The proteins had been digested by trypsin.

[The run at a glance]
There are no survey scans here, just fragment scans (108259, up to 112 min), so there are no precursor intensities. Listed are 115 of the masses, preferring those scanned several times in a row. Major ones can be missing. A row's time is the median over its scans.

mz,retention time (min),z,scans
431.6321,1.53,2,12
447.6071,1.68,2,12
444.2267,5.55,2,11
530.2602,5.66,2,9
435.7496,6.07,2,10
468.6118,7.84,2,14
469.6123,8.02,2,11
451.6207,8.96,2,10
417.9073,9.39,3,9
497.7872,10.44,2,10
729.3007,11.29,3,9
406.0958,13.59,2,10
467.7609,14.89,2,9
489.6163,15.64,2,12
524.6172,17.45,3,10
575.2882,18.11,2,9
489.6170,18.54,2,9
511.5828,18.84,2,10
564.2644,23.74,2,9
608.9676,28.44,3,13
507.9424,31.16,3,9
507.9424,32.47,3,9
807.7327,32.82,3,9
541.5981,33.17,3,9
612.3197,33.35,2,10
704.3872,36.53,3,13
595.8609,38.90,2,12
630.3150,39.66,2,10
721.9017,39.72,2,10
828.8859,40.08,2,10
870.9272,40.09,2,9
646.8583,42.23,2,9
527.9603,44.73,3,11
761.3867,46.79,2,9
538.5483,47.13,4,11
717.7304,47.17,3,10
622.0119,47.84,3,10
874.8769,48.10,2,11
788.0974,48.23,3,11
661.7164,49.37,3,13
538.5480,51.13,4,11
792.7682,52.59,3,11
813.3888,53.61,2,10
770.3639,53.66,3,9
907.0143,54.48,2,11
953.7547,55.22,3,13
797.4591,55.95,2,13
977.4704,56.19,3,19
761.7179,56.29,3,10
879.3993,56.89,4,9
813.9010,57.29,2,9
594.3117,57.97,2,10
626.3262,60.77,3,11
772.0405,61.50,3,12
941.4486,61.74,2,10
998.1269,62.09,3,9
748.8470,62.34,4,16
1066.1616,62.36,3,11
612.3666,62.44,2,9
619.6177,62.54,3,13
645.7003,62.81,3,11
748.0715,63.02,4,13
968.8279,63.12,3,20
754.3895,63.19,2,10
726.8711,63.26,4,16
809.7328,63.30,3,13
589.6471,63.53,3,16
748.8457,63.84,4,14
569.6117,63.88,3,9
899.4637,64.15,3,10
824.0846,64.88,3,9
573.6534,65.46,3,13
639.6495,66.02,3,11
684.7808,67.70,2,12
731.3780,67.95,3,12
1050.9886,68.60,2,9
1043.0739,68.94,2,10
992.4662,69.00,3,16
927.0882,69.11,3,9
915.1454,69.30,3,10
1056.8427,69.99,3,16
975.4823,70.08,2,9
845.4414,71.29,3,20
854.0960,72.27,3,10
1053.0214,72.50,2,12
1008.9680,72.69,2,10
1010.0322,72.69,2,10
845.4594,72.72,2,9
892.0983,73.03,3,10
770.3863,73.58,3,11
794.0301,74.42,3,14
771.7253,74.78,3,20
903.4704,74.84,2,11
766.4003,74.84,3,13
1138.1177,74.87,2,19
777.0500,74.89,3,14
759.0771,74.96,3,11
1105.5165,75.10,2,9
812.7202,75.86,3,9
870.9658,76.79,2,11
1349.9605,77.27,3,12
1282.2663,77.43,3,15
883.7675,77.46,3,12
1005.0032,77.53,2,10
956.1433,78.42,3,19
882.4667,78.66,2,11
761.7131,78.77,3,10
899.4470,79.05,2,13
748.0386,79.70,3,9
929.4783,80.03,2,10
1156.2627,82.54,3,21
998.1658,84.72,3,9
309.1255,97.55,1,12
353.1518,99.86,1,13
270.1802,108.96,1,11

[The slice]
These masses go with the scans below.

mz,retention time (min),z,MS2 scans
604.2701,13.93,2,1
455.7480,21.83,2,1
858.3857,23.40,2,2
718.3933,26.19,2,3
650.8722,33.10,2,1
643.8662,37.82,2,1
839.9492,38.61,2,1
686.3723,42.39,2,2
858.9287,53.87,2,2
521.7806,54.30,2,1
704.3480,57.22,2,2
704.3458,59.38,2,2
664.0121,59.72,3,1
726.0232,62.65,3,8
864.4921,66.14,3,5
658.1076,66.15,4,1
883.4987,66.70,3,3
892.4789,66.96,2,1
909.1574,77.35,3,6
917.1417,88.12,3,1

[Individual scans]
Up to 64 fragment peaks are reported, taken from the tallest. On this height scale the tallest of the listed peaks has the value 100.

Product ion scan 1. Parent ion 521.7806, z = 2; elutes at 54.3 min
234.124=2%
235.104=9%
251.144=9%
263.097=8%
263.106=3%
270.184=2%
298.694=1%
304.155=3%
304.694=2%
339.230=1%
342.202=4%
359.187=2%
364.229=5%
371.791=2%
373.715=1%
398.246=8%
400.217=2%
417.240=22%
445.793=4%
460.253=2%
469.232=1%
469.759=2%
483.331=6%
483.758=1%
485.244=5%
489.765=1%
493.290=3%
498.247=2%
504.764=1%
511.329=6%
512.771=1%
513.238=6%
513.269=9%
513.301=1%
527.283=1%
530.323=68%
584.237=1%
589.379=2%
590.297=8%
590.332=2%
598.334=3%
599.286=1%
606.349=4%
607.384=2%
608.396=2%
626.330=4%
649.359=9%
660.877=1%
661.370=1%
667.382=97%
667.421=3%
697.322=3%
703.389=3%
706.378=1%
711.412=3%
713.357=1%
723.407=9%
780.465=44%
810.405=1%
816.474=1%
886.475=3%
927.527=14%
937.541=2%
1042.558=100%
Explained peaks: 304.155: y2; 417.240: y3; 530.323: y4; 667.382: y5; 780.465: y6; 927.527: y7; 263.097: b2; 513.238: b4; 626.330: b5; 400.217: y3-NH3; 513.301: y4-NH3; 235.104: a2; 485.244: a4; 512.771: prec-H2O(2+); 513.269: prec-NH3(2+); 1042.558: prec; 364.229: int. LHL
Proposed sequence: DFLHLIER
Match probability: 99%
Lower-ranked matches: none
Likely also present: RIQIPDYAHLLPK, 3+, precursor 521.97. Ions: 398.246: b3; 511.329: b4; 607.384: y5; 723.407: b6

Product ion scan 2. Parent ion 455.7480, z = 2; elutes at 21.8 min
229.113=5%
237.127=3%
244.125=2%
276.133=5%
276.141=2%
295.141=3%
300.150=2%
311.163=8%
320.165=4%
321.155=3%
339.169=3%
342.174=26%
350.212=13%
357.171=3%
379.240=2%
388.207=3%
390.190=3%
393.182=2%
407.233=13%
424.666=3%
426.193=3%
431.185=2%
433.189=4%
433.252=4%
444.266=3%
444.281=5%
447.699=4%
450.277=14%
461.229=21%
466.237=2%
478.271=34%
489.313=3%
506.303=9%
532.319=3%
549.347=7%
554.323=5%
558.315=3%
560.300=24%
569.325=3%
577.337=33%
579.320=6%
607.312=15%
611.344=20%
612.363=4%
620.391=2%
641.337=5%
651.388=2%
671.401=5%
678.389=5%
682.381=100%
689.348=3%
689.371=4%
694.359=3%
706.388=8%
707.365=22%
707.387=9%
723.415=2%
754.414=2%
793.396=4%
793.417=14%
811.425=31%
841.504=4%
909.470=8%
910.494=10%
Explained peaks: 342.174: y3; 554.323: y5; 611.344: y6; 682.381: y7; 811.425: y8; 229.113: b2; 300.150: b3; 357.171: b4; 569.325: b6; 706.388: b7; 793.417: y8-H2O; 678.389: a7; 910.494: prec; 407.233: int. GVLH
Proposed sequence: VEAGVLHVS
Match probability: 99%
Lower-ranked matches: none

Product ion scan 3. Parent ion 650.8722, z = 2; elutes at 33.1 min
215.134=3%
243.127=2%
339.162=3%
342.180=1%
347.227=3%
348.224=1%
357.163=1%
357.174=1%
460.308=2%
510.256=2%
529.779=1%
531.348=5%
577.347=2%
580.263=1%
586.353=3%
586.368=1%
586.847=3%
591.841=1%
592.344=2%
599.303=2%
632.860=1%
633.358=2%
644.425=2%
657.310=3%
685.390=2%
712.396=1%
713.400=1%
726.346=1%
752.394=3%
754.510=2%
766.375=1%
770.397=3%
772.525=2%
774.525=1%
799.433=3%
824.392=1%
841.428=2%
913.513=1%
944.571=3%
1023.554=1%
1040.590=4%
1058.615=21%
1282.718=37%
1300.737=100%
Explained peaks: nothing assigned
Proposed sequence: unknown

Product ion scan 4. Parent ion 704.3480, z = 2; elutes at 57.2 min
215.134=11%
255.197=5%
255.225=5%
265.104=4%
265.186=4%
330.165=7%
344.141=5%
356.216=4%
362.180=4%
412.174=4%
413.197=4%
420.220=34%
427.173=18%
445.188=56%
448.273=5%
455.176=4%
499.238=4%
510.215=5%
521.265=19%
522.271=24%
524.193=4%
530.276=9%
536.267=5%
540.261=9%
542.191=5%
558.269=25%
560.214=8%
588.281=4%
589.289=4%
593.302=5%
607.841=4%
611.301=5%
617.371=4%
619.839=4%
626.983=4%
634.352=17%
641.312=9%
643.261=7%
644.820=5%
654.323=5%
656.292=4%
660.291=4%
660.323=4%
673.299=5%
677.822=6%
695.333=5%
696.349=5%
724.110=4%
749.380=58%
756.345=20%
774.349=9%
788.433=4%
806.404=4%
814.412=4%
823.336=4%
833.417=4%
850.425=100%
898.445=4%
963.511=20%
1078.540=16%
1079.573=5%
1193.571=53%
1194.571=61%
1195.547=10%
Explained peaks: 420.220: y3; 521.265: y4; 634.352: y5; 749.380: y6; 850.425: y7; 963.511: y8; 1078.540: y9; 1193.571: y10; 215.134: b2; 330.165: b3; 445.188: b4; 558.269: b5; 774.349: b7; 833.417: y7-NH3; 588.281: y10-H2O(2+); 644.820: y11-H2O(2+); 427.173: b4-H2O; 540.261: b5-H2O; 641.312: b6-H2O; 756.345: b7-H2O; 530.276: a5; 695.333: prec-H2O(2+); 344.141: int. IDD; 1194.571: y10+i
Proposed sequence: TIDDLTDITWSK
Match probability: 50%
Lower-ranked matches: TLDDLTDITWSK, 50%

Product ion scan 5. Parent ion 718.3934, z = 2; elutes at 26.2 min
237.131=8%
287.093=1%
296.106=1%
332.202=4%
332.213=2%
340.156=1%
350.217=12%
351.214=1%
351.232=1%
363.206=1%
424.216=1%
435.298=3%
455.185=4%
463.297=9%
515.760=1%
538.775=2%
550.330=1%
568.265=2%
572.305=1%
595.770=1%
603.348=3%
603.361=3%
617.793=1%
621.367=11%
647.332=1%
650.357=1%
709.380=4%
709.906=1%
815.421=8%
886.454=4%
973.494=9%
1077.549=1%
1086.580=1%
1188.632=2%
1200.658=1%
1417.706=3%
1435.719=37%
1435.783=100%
Explained peaks: 647.332: y6; 815.421: y8; 886.454: y9; 973.494: y10; 1086.580: y11; 237.131: b2; 350.217: b3; 463.297: b4; 550.330: b5; 621.367: b6; 1188.632: b12; 572.305: y5-H2O; 332.202: b3-H2O; 603.361: b6-H2O; 650.357: b13-NH3(2+); 709.380: prec-H2O(2+); 1435.783: prec; 455.185: int. PAGND; 568.265: int. PAGNDL
Proposed sequence: HVIISAPAGNDLKT
Match probability: 99%
Lower-ranked matches: none

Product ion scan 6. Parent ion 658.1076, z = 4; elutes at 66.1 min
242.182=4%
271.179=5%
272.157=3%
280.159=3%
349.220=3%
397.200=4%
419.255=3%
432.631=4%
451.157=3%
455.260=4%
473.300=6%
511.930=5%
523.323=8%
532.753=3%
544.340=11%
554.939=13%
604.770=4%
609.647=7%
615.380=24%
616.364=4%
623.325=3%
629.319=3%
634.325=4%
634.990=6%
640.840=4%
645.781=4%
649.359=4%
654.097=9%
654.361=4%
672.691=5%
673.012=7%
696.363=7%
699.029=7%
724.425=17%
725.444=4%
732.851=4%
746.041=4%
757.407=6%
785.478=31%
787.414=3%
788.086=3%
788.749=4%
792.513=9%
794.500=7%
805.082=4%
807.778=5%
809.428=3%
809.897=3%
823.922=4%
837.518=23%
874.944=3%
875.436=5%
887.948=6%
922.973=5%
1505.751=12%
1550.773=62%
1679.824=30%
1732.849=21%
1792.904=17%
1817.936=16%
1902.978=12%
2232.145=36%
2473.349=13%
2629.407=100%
Explained peaks: 473.300: y5; 544.340: y6; 615.380: y7; 785.478: y9; 1679.824: y18; 1792.904: y19; 2232.145: y24; 2473.349: y26; 724.425: b8; 837.518: b9; 787.414: b16(2+); 922.973: b19(2+); 272.157: y3-NH3; 649.359: y15-NH3(2+); 887.948: y19-H2O(2+); 242.182: a3; 2629.407: prec
Proposed sequence: GVLKPGATIIEPTSGNTGIGLAAIAAAK with a calcium ion in place of two protons (+37.947 Da) (unlocalised)
Match probability: 40%
Lower-ranked matches: none of these, 60%

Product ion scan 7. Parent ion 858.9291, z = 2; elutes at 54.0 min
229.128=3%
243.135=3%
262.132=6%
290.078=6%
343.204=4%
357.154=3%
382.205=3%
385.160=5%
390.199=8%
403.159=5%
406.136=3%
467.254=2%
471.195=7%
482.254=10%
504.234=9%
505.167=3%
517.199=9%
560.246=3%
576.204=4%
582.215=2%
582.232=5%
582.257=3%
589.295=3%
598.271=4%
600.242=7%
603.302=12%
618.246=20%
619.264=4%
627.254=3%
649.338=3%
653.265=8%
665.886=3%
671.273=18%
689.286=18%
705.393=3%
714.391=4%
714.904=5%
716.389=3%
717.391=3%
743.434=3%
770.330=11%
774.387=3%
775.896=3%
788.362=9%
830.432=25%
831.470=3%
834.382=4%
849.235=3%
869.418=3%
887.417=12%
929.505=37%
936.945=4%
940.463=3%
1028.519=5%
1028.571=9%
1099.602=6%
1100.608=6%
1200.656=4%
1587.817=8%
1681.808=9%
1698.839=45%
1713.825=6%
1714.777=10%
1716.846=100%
Explained peaks: 390.199: y4; 504.234: y5; 603.302: y6; 716.389: y7; 830.432: y8; 929.505: y9; 1028.571: y10; 1099.602: y11; 1200.656: y12; 714.391: y14(2+); 1587.817: y15; 290.078: b2; 403.159: b3; 517.199: b4; 618.246: b5; 689.286: b6; 788.362: b7; 887.417: b8; 649.338: y13-NH3(2+); 705.393: y14-H2O(2+); 385.160: b3-H2O; 600.242: b5-H2O; 671.273: b6-H2O; 770.330: b7-H2O; 869.418: b8-H2O; 1716.846: prec; 1100.608: y11+i
Proposed sequence: EC[Carbamidomethyl]INTAVVNIVNGADK
Match probability: 99%
Lower-ranked matches: none

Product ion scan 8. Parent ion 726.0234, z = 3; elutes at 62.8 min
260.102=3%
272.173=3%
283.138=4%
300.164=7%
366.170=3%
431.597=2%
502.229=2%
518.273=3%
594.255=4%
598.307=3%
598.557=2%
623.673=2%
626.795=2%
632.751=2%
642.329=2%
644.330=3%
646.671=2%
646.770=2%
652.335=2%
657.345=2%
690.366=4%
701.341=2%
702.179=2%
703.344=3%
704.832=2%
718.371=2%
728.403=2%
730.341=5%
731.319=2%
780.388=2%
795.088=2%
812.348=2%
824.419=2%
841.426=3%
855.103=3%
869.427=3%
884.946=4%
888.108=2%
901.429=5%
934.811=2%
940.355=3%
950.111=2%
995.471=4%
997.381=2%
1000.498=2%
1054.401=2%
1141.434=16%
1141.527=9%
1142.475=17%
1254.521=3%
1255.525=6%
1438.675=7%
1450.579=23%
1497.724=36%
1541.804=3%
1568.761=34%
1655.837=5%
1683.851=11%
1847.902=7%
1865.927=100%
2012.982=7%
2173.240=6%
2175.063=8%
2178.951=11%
Explained peaks: 518.273: y9(2+); 642.329: y11(2+); 884.946: y17(2+); 1865.927: y18; 2012.982: y19; 1141.527: b11; 690.366: y12-NH3(2+); 1847.902: y18-H2O; 283.138: a2
Proposed sequence: YFPNGGGSIFTFEIKGDAQK
Match probability: 90%
Lower-ranked matches: none

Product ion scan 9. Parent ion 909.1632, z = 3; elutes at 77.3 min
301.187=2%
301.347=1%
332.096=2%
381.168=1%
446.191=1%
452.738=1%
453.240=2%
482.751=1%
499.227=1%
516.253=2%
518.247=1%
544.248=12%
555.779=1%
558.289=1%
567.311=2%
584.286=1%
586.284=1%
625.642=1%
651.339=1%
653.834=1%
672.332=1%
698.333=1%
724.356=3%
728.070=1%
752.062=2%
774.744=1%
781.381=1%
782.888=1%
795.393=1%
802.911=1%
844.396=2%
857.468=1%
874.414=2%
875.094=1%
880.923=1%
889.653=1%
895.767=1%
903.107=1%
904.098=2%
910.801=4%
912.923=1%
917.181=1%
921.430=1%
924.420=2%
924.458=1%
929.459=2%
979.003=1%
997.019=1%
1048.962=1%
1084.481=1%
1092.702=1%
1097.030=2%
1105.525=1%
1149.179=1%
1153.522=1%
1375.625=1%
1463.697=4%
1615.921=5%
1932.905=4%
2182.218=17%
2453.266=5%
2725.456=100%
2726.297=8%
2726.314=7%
Explained peaks: 301.187: y3; 1615.921: y15; 2182.218: y20; 544.248: b5; 979.003: b18(2+); 2725.456: prec
Proposed sequence: VGNC[Carbamidomethyl]LPLENIPVGTQIHNIELLPGK
Match probability: 60%
Lower-ranked matches: none of these, 40%

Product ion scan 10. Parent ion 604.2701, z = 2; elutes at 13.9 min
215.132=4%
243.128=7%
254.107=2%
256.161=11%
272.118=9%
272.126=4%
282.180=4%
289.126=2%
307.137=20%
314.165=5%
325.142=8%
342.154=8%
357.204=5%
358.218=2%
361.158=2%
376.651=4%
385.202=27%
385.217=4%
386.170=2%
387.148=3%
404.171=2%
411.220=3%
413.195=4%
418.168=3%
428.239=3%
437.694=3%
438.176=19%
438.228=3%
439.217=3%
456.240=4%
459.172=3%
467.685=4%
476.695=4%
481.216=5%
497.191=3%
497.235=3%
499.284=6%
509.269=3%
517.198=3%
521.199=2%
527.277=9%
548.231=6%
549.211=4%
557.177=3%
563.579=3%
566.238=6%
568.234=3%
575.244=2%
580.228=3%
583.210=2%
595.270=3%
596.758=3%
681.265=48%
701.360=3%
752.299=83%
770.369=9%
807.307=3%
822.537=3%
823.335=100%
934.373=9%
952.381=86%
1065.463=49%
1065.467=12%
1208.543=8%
Explained peaks: 307.137: y2; 438.176: y3; 566.238: y4; 681.265: y5; 752.299: y6; 376.651: y6(2+); 823.335: y7; 952.381: y8; 476.695: y8(2+); 1065.467: y9; 256.161: b3; 385.202: b4; 456.240: b5; 527.277: b6; 770.369: b8; 549.211: y4-NH3; 934.373: y8-H2O; 467.685: y8-H2O(2+); 438.228: b5-H2O; 509.269: b6-H2O; 499.284: a6; 595.270: prec-H2O(2+); 314.165: int. AIE; 387.148: int. EAAD
Proposed sequence: AAIEAADQMC[Carbamidomethyl]K
Match probability: 99%
Lower-ranked matches: none

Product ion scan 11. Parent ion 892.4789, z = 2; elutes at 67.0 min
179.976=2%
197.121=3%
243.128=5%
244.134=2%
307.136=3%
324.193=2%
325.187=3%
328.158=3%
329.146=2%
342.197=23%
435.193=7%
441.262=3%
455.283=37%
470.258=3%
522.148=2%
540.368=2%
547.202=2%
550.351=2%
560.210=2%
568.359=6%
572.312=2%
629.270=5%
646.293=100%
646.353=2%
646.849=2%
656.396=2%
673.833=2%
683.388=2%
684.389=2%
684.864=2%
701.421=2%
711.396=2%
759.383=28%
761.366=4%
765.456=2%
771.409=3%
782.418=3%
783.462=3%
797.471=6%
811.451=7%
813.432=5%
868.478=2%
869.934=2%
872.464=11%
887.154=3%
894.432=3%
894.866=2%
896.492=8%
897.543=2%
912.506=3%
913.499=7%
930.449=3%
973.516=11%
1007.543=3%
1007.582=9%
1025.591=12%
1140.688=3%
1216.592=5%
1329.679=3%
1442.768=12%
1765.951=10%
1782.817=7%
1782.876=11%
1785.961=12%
Explained peaks: 646.293: y5; 759.383: y6; 872.464: y7; 973.516: y8; 1216.592: y10; 1329.679: y11; 1442.768: y12; 771.409: y13(2+); 342.197: b3; 455.283: b4; 683.388: b6; 811.451: b7; 912.506: b8; 1025.591: b9; 629.270: y5-NH3; 324.193: b3-H2O; 550.351: b5-H2O; 1007.582: b9-H2O; 783.462: a7; 325.187: int. LPN; 470.258: int. ILDQ
Proposed sequence: EIVILDQTLLPNQC[Carbamidomethyl]K
Match probability: 99%
Lower-ranked matches: none

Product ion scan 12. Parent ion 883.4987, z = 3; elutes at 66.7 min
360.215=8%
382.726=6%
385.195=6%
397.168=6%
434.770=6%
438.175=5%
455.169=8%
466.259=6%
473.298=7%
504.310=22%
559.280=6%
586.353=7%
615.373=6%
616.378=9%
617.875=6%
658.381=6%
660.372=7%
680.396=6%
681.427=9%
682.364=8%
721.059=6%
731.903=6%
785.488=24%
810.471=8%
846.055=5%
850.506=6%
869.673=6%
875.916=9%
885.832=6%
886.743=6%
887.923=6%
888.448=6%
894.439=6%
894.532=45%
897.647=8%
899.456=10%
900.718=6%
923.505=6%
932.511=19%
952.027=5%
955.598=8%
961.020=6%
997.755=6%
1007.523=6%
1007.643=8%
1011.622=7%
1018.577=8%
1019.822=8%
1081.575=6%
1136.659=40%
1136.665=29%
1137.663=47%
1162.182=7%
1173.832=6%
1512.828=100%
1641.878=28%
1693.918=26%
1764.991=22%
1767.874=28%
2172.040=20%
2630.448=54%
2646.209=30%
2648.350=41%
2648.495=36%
Explained peaks: 615.373: y7; 785.488: y9; 955.598: y11; 1512.828: y17; 1641.878: y18; 680.396: b7; 894.532: b9; 1007.643: b10; 504.310: b10(2+); 1136.665: b11; 1693.918: b17; 932.511: b19(2+); 961.020: b20(2+); 382.726: b8-NH3(2+); 923.505: b19-H2O(2+); 952.027: b20-H2O(2+); 2648.495: prec
Proposed sequence: [Carbamidomethyl]-GVLKPGATIIEPTSGNTGIGLAAIAAAK
Match probability: 30%
Lower-ranked matches: none of these, 70%

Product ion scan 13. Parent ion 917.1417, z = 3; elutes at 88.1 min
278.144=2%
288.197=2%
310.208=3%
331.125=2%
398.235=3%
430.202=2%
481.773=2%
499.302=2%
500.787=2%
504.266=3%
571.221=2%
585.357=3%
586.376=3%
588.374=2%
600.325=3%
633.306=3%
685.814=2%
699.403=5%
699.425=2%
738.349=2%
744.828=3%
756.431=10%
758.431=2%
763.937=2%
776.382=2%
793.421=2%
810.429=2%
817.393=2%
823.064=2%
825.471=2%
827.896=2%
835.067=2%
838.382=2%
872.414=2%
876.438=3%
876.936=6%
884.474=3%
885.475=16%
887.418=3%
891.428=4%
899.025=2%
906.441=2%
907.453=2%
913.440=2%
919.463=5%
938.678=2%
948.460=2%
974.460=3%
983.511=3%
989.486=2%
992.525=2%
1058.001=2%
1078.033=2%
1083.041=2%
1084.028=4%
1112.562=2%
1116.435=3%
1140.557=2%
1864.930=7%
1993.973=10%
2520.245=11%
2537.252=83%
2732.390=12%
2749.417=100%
Explained peaks: 288.197: y2; 585.357: y5; 699.425: y6; 756.431: y7; 885.475: y8; 2537.252: y22; 310.208: b3; 776.382: b13(2+); 876.438: b15(2+); 1864.930: b16; 1993.973: b17; 1083.041: b19(2+); 2520.245: y22-NH3; 2749.417: prec; 876.936: b15(2+)+i
Proposed sequence: VLPYQQDDFKGLFEALEGNPVTIR
Match probability: 90%
Lower-ranked matches: none

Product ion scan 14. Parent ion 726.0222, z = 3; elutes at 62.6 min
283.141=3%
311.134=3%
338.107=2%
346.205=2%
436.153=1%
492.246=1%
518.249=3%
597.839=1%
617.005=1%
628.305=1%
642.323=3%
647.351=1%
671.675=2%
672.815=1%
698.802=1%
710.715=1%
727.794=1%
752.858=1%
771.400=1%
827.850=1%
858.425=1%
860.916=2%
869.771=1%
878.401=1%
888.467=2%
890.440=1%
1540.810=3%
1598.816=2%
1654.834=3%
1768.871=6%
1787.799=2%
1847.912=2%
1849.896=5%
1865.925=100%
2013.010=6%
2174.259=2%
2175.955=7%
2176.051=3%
Same precursor as scan 8 and at about the same time. The peaks in common include that scan's y11(2+), y18 and y19.
Explained peaks: 346.205: y3; 518.249: y5; 888.467: y8; 642.323: y11(2+); 1540.810: y14; 1654.834: y16; 1768.871: y17; 1865.925: y18; 2013.010: y19; 311.134: b2; 858.425: b16(2+); 1847.912: y18-H2O; 283.141: a2; 2176.051: prec
Proposed sequence: YFPNGGGSIFTFEIKGDAQK
Match probability: 99%
Lower-ranked matches: none

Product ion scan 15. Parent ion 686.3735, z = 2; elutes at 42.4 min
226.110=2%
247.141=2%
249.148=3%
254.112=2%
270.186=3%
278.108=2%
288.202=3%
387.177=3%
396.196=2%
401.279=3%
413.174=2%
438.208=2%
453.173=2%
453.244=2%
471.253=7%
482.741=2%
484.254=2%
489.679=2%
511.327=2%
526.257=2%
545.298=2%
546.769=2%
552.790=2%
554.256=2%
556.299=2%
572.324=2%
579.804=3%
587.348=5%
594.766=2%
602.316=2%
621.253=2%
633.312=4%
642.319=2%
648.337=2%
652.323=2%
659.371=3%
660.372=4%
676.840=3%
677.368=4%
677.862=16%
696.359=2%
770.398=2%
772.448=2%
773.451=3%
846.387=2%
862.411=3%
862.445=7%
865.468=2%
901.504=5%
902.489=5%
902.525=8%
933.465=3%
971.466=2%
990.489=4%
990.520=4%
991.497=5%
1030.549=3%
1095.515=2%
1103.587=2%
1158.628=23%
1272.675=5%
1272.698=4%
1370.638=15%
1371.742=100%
Explained peaks: 288.202: y2; 401.279: y3; 659.371: y5; 772.448: y6; 901.504: y7; 1030.549: y8; 1158.628: y9; 1272.675: y10; 471.253: b4; 971.466: b8; 453.244: b4-H2O; 696.359: b6-NH3; 677.368: prec-H2O(2+); 677.862: prec-NH3(2+); 1371.742: prec
Proposed sequence: VNKEEIEELLR
Match probability: 99%
Lower-ranked matches: none

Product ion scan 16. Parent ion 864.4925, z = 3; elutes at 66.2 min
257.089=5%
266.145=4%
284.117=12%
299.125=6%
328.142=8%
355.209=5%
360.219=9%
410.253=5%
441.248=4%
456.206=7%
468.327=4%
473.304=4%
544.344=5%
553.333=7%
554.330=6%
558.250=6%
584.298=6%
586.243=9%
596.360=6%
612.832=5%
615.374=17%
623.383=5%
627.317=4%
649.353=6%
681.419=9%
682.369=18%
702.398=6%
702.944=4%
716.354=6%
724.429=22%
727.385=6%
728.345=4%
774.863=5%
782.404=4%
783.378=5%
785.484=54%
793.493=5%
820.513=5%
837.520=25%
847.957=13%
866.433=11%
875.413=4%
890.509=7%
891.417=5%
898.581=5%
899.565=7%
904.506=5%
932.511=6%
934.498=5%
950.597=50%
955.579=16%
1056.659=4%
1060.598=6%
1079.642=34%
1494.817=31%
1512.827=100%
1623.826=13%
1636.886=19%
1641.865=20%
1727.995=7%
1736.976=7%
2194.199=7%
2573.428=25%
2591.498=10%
Explained peaks: 360.219: y4; 473.304: y5; 544.344: y6; 615.374: y7; 785.484: y9; 898.581: y10; 955.579: y11; 1512.827: y17; 1641.865: y18; 2194.199: y24; 623.383: b7; 724.429: b8; 837.520: b9; 950.597: b10; 1079.642: b11; 1636.886: b17; 932.511: b20(2+); 649.353: y15-NH3(2+); 1494.817: y17-H2O; 1736.976: y19-H2O; 410.253: b9-H2O(2+); 702.398: b15-H2O(2+); 553.333: int. PGATII; 558.250: int. PTSGNT
Proposed sequence: GVLKPGATIIEPTSGNTGIGLAAIAAAK
Match probability: 99%
Lower-ranked matches: none

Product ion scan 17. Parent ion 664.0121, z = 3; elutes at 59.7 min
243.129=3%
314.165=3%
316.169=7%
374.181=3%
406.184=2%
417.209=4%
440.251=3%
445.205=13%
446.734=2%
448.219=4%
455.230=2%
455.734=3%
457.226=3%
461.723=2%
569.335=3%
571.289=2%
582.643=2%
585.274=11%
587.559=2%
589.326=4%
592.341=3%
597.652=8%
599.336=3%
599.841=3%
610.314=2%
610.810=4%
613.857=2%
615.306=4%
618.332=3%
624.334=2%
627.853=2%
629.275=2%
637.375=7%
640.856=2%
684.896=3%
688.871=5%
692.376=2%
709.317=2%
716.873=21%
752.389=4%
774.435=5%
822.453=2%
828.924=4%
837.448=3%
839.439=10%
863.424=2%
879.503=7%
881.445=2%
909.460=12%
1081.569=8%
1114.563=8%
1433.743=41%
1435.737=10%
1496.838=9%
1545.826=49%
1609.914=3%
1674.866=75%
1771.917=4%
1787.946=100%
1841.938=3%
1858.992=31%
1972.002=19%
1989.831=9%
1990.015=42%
Explained peaks: 448.219: y4; 585.274: y5; 909.460: y8; 455.230: y8(2+); 610.314: y11(2+); 716.873: y13(2+); 1545.826: y14; 1674.866: y15; 1787.946: y16; 1858.992: y17; 316.169: b3; 445.205: b4; 615.306: b6; 1081.569: b10; 828.924: y15-H2O(2+); 1841.938: y17-NH3; 1990.015: prec; 618.332: int. PNLHVG
Proposed sequence: MAIELGRPVNPNLHVGIC[Carbamidomethyl]
Match probability: 99%
Lower-ranked matches: none

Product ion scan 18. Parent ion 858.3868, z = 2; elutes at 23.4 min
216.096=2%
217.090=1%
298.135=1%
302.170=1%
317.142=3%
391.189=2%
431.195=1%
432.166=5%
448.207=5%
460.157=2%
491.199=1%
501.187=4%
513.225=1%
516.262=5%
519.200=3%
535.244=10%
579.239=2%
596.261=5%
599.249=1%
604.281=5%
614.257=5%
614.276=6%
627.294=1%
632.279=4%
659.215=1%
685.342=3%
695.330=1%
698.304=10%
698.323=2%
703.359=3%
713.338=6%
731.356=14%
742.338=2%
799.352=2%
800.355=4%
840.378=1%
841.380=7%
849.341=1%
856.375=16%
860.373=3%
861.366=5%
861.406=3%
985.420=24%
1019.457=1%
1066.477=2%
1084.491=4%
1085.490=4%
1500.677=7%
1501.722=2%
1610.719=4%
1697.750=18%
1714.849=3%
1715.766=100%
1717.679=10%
Explained peaks: 391.189: y3; 448.207: y4; 535.244: y5; 698.304: y6; 799.352: y7; 856.375: y8; 985.420: y9; 1084.491: y10; 1500.677: y14; 216.096: b2; 317.142: b3; 432.166: b4; 519.200: b5; 632.279: b6; 731.356: b7; 1610.719: b15; 431.195: y4-NH3; 1066.477: y10-H2O; 742.338: y14-NH3(2+); 501.187: b5-H2O; 614.276: b6-H2O; 713.338: b7-H2O; 703.359: a7; 1715.766: prec; 1085.490: y10+i
Proposed sequence: SQTDSLVEGTYSGERS
Match probability: 99%
Lower-ranked matches: none

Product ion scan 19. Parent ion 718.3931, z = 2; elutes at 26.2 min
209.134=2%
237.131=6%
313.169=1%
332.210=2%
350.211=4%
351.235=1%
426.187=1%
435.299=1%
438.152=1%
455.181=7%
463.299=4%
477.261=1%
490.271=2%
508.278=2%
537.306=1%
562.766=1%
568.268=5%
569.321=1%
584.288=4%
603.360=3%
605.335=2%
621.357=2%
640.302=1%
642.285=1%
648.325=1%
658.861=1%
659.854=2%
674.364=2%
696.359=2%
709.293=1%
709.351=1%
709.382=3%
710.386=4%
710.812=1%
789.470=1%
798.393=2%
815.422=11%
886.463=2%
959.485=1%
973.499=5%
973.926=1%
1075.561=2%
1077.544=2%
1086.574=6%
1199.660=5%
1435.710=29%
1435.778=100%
Same precursor as scan 5 and at about the same time. Recurring here: scan 5's b2, b4, y8, y9, y10 and y11.
Explained peaks: 815.422: y8; 886.463: y9; 973.499: y10; 1086.574: y11; 1199.660: y12; 237.131: b2; 463.299: b4; 789.470: b8; 1075.561: b11; 658.861: b13(2+); 798.393: y8-NH3; 332.210: b3-H2O; 603.360: b6-H2O; 709.382: prec-H2O(2+); 1435.778: prec; 568.268: int. PAGNDL
Proposed sequence: HVIISAPAGNDLKT
Match probability: 99%
Lower-ranked matches: none

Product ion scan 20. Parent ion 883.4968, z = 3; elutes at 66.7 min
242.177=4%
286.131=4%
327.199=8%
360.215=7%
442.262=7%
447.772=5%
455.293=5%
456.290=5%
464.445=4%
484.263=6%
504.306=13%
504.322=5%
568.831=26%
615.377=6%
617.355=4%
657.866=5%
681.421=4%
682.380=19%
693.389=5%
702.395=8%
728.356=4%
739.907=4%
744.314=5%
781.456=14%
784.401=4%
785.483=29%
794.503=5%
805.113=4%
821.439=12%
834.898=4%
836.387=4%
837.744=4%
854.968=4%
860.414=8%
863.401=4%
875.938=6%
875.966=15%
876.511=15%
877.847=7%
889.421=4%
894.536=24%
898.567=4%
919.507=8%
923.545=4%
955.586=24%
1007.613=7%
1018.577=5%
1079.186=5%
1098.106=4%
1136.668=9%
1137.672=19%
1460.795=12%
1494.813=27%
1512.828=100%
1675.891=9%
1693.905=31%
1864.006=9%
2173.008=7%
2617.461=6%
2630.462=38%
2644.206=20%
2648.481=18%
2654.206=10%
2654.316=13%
Explained peaks: 360.215: y4; 615.377: y7; 785.483: y9; 898.567: y10; 955.586: y11; 657.866: y15(2+); 1512.828: y17; 821.439: y18(2+); 327.199: b3; 455.293: b4; 781.456: b8; 894.536: b9; 447.772: b9(2+); 1007.613: b10; 504.322: b10(2+); 1136.668: b11; 568.831: b11(2+); 617.355: b12(2+); 739.907: b15(2+); 1693.905: b17; 875.966: b18(2+); 1864.006: b19; 1494.813: y17-H2O; 876.511: b9-H2O; 702.395: b14-H2O(2+); 1460.795: b15-H2O; 1675.891: b17-H2O; 2648.481: prec
Proposed sequence: [Carbamidomethyl]-GVLKPGATIIEPTSGNTGIGLAAIAAAK
Match probability: 35%
Lower-ranked matches: none of these, 65%

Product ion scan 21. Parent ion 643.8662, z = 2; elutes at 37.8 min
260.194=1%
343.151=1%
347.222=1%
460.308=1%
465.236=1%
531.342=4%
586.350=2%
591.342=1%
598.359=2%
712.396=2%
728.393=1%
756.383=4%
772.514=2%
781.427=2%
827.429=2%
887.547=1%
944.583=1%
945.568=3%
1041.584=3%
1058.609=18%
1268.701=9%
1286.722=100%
Explained peaks: 260.194: y2; 347.222: y3; 460.308: y4; 531.342: y5; 772.514: y7; 887.547: y8; 944.583: y9; 1058.609: y10; 586.350: y11(2+); 343.151: b3; 756.383: b7; 827.429: b8; 1041.584: y10-NH3; 1286.722: prec
Proposed sequence: DINGDKIALSLK
Match probability: 99%
Lower-ranked matches: none

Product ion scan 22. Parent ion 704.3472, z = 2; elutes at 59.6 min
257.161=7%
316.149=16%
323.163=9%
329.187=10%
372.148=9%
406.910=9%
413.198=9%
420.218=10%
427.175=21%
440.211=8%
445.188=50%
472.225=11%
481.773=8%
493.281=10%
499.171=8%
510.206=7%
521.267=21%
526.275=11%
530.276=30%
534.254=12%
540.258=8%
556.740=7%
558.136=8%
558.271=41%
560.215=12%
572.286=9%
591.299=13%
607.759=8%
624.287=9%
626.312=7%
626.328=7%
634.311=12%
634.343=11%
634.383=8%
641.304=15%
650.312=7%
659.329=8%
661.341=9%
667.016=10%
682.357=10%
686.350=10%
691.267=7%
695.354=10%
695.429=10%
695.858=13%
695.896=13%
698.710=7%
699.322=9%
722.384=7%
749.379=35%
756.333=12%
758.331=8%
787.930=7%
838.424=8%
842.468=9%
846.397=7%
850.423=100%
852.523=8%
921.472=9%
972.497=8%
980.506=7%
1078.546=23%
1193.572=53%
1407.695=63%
Explained peaks: 420.218: y3; 521.267: y4; 634.343: y5; 749.379: y6; 850.423: y7; 1078.546: y9; 1193.572: y10; 445.188: b4; 558.271: b5; 659.329: b6; 427.175: b4-H2O; 540.258: b5-H2O; 641.304: b6-H2O; 756.333: b7-H2O; 530.276: a5; 695.354: prec-H2O(2+); 1407.695: prec; 695.858: prec-H2O(2+)+i
Proposed sequence: TIDDLTDITWSK
Match probability: 50%
Lower-ranked matches: TLDDLTDITWSK, 50%

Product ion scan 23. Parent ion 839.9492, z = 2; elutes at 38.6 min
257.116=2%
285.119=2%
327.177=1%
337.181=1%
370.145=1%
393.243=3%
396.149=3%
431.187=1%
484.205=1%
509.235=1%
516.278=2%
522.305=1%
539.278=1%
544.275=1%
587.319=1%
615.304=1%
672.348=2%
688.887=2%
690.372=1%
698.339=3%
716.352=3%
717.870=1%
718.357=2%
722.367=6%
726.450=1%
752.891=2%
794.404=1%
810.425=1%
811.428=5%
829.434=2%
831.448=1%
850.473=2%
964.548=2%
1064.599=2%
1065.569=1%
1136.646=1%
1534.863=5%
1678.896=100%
Explained peaks: 393.243: y3; 722.367: y6; 850.473: y7; 1064.599: y9; 688.887: y12(2+); 1534.863: y14; 811.428: y15(2+); 431.187: b5; 544.275: b6; 615.304: b7; 716.352: b8; 829.434: b9; 285.119: b4-H2O; 698.339: b8-H2O; 516.278: a6; 831.448: prec-NH3(2+); 1678.896: prec
Proposed sequence: GSGTQLATIKAEEFVK
Match probability: 99%
Lower-ranked matches: none

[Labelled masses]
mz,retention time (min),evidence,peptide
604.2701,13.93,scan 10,AAIEAADQMC[Carbamidomethyl]K
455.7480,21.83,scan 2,VEAGVLHVS
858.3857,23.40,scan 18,SQTDSLVEGTYSGERS
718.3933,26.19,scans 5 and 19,HVIISAPAGNDLKT
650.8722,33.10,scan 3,unassigned
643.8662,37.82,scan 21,DINGDKIALSLK
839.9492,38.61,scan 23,GSGTQLATIKAEEFVK
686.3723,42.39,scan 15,VNKEEIEELLR
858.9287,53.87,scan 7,EC[Carbamidomethyl]INTAVVNIVNGADK
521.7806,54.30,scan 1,DFLHLIER
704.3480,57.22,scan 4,TIDDLTDITWSK (I or L uncertain)
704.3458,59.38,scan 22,TIDDLTDITWSK (I or L uncertain)
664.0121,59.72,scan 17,MAIELGRPVNPNLHVGIC[Carbamidomethyl]
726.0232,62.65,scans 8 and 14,YFPNGGGSIFTFEIKGDAQK
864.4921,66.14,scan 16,GVLKPGATIIEPTSGNTGIGLAAIAAAK
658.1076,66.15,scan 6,GVLKPGATIIEPTSGNTGIGLAAIAAAK + a calcium ion in place of two protons (+37.947 Da) (site open) (only a guess)
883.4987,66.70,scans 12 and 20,[Carbamidomethyl]-GVLKPGATIIEPTSGNTGIGLAAIAAAK (only a guess)
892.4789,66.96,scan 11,EIVILDQTLLPNQC[Carbamidomethyl]K
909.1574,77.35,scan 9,VGNC[Carbamidomethyl]LPLENIPVGTQIHNIELLPGK (uncertain)
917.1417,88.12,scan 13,VLPYQQDDFKGLFEALEGNPVTIR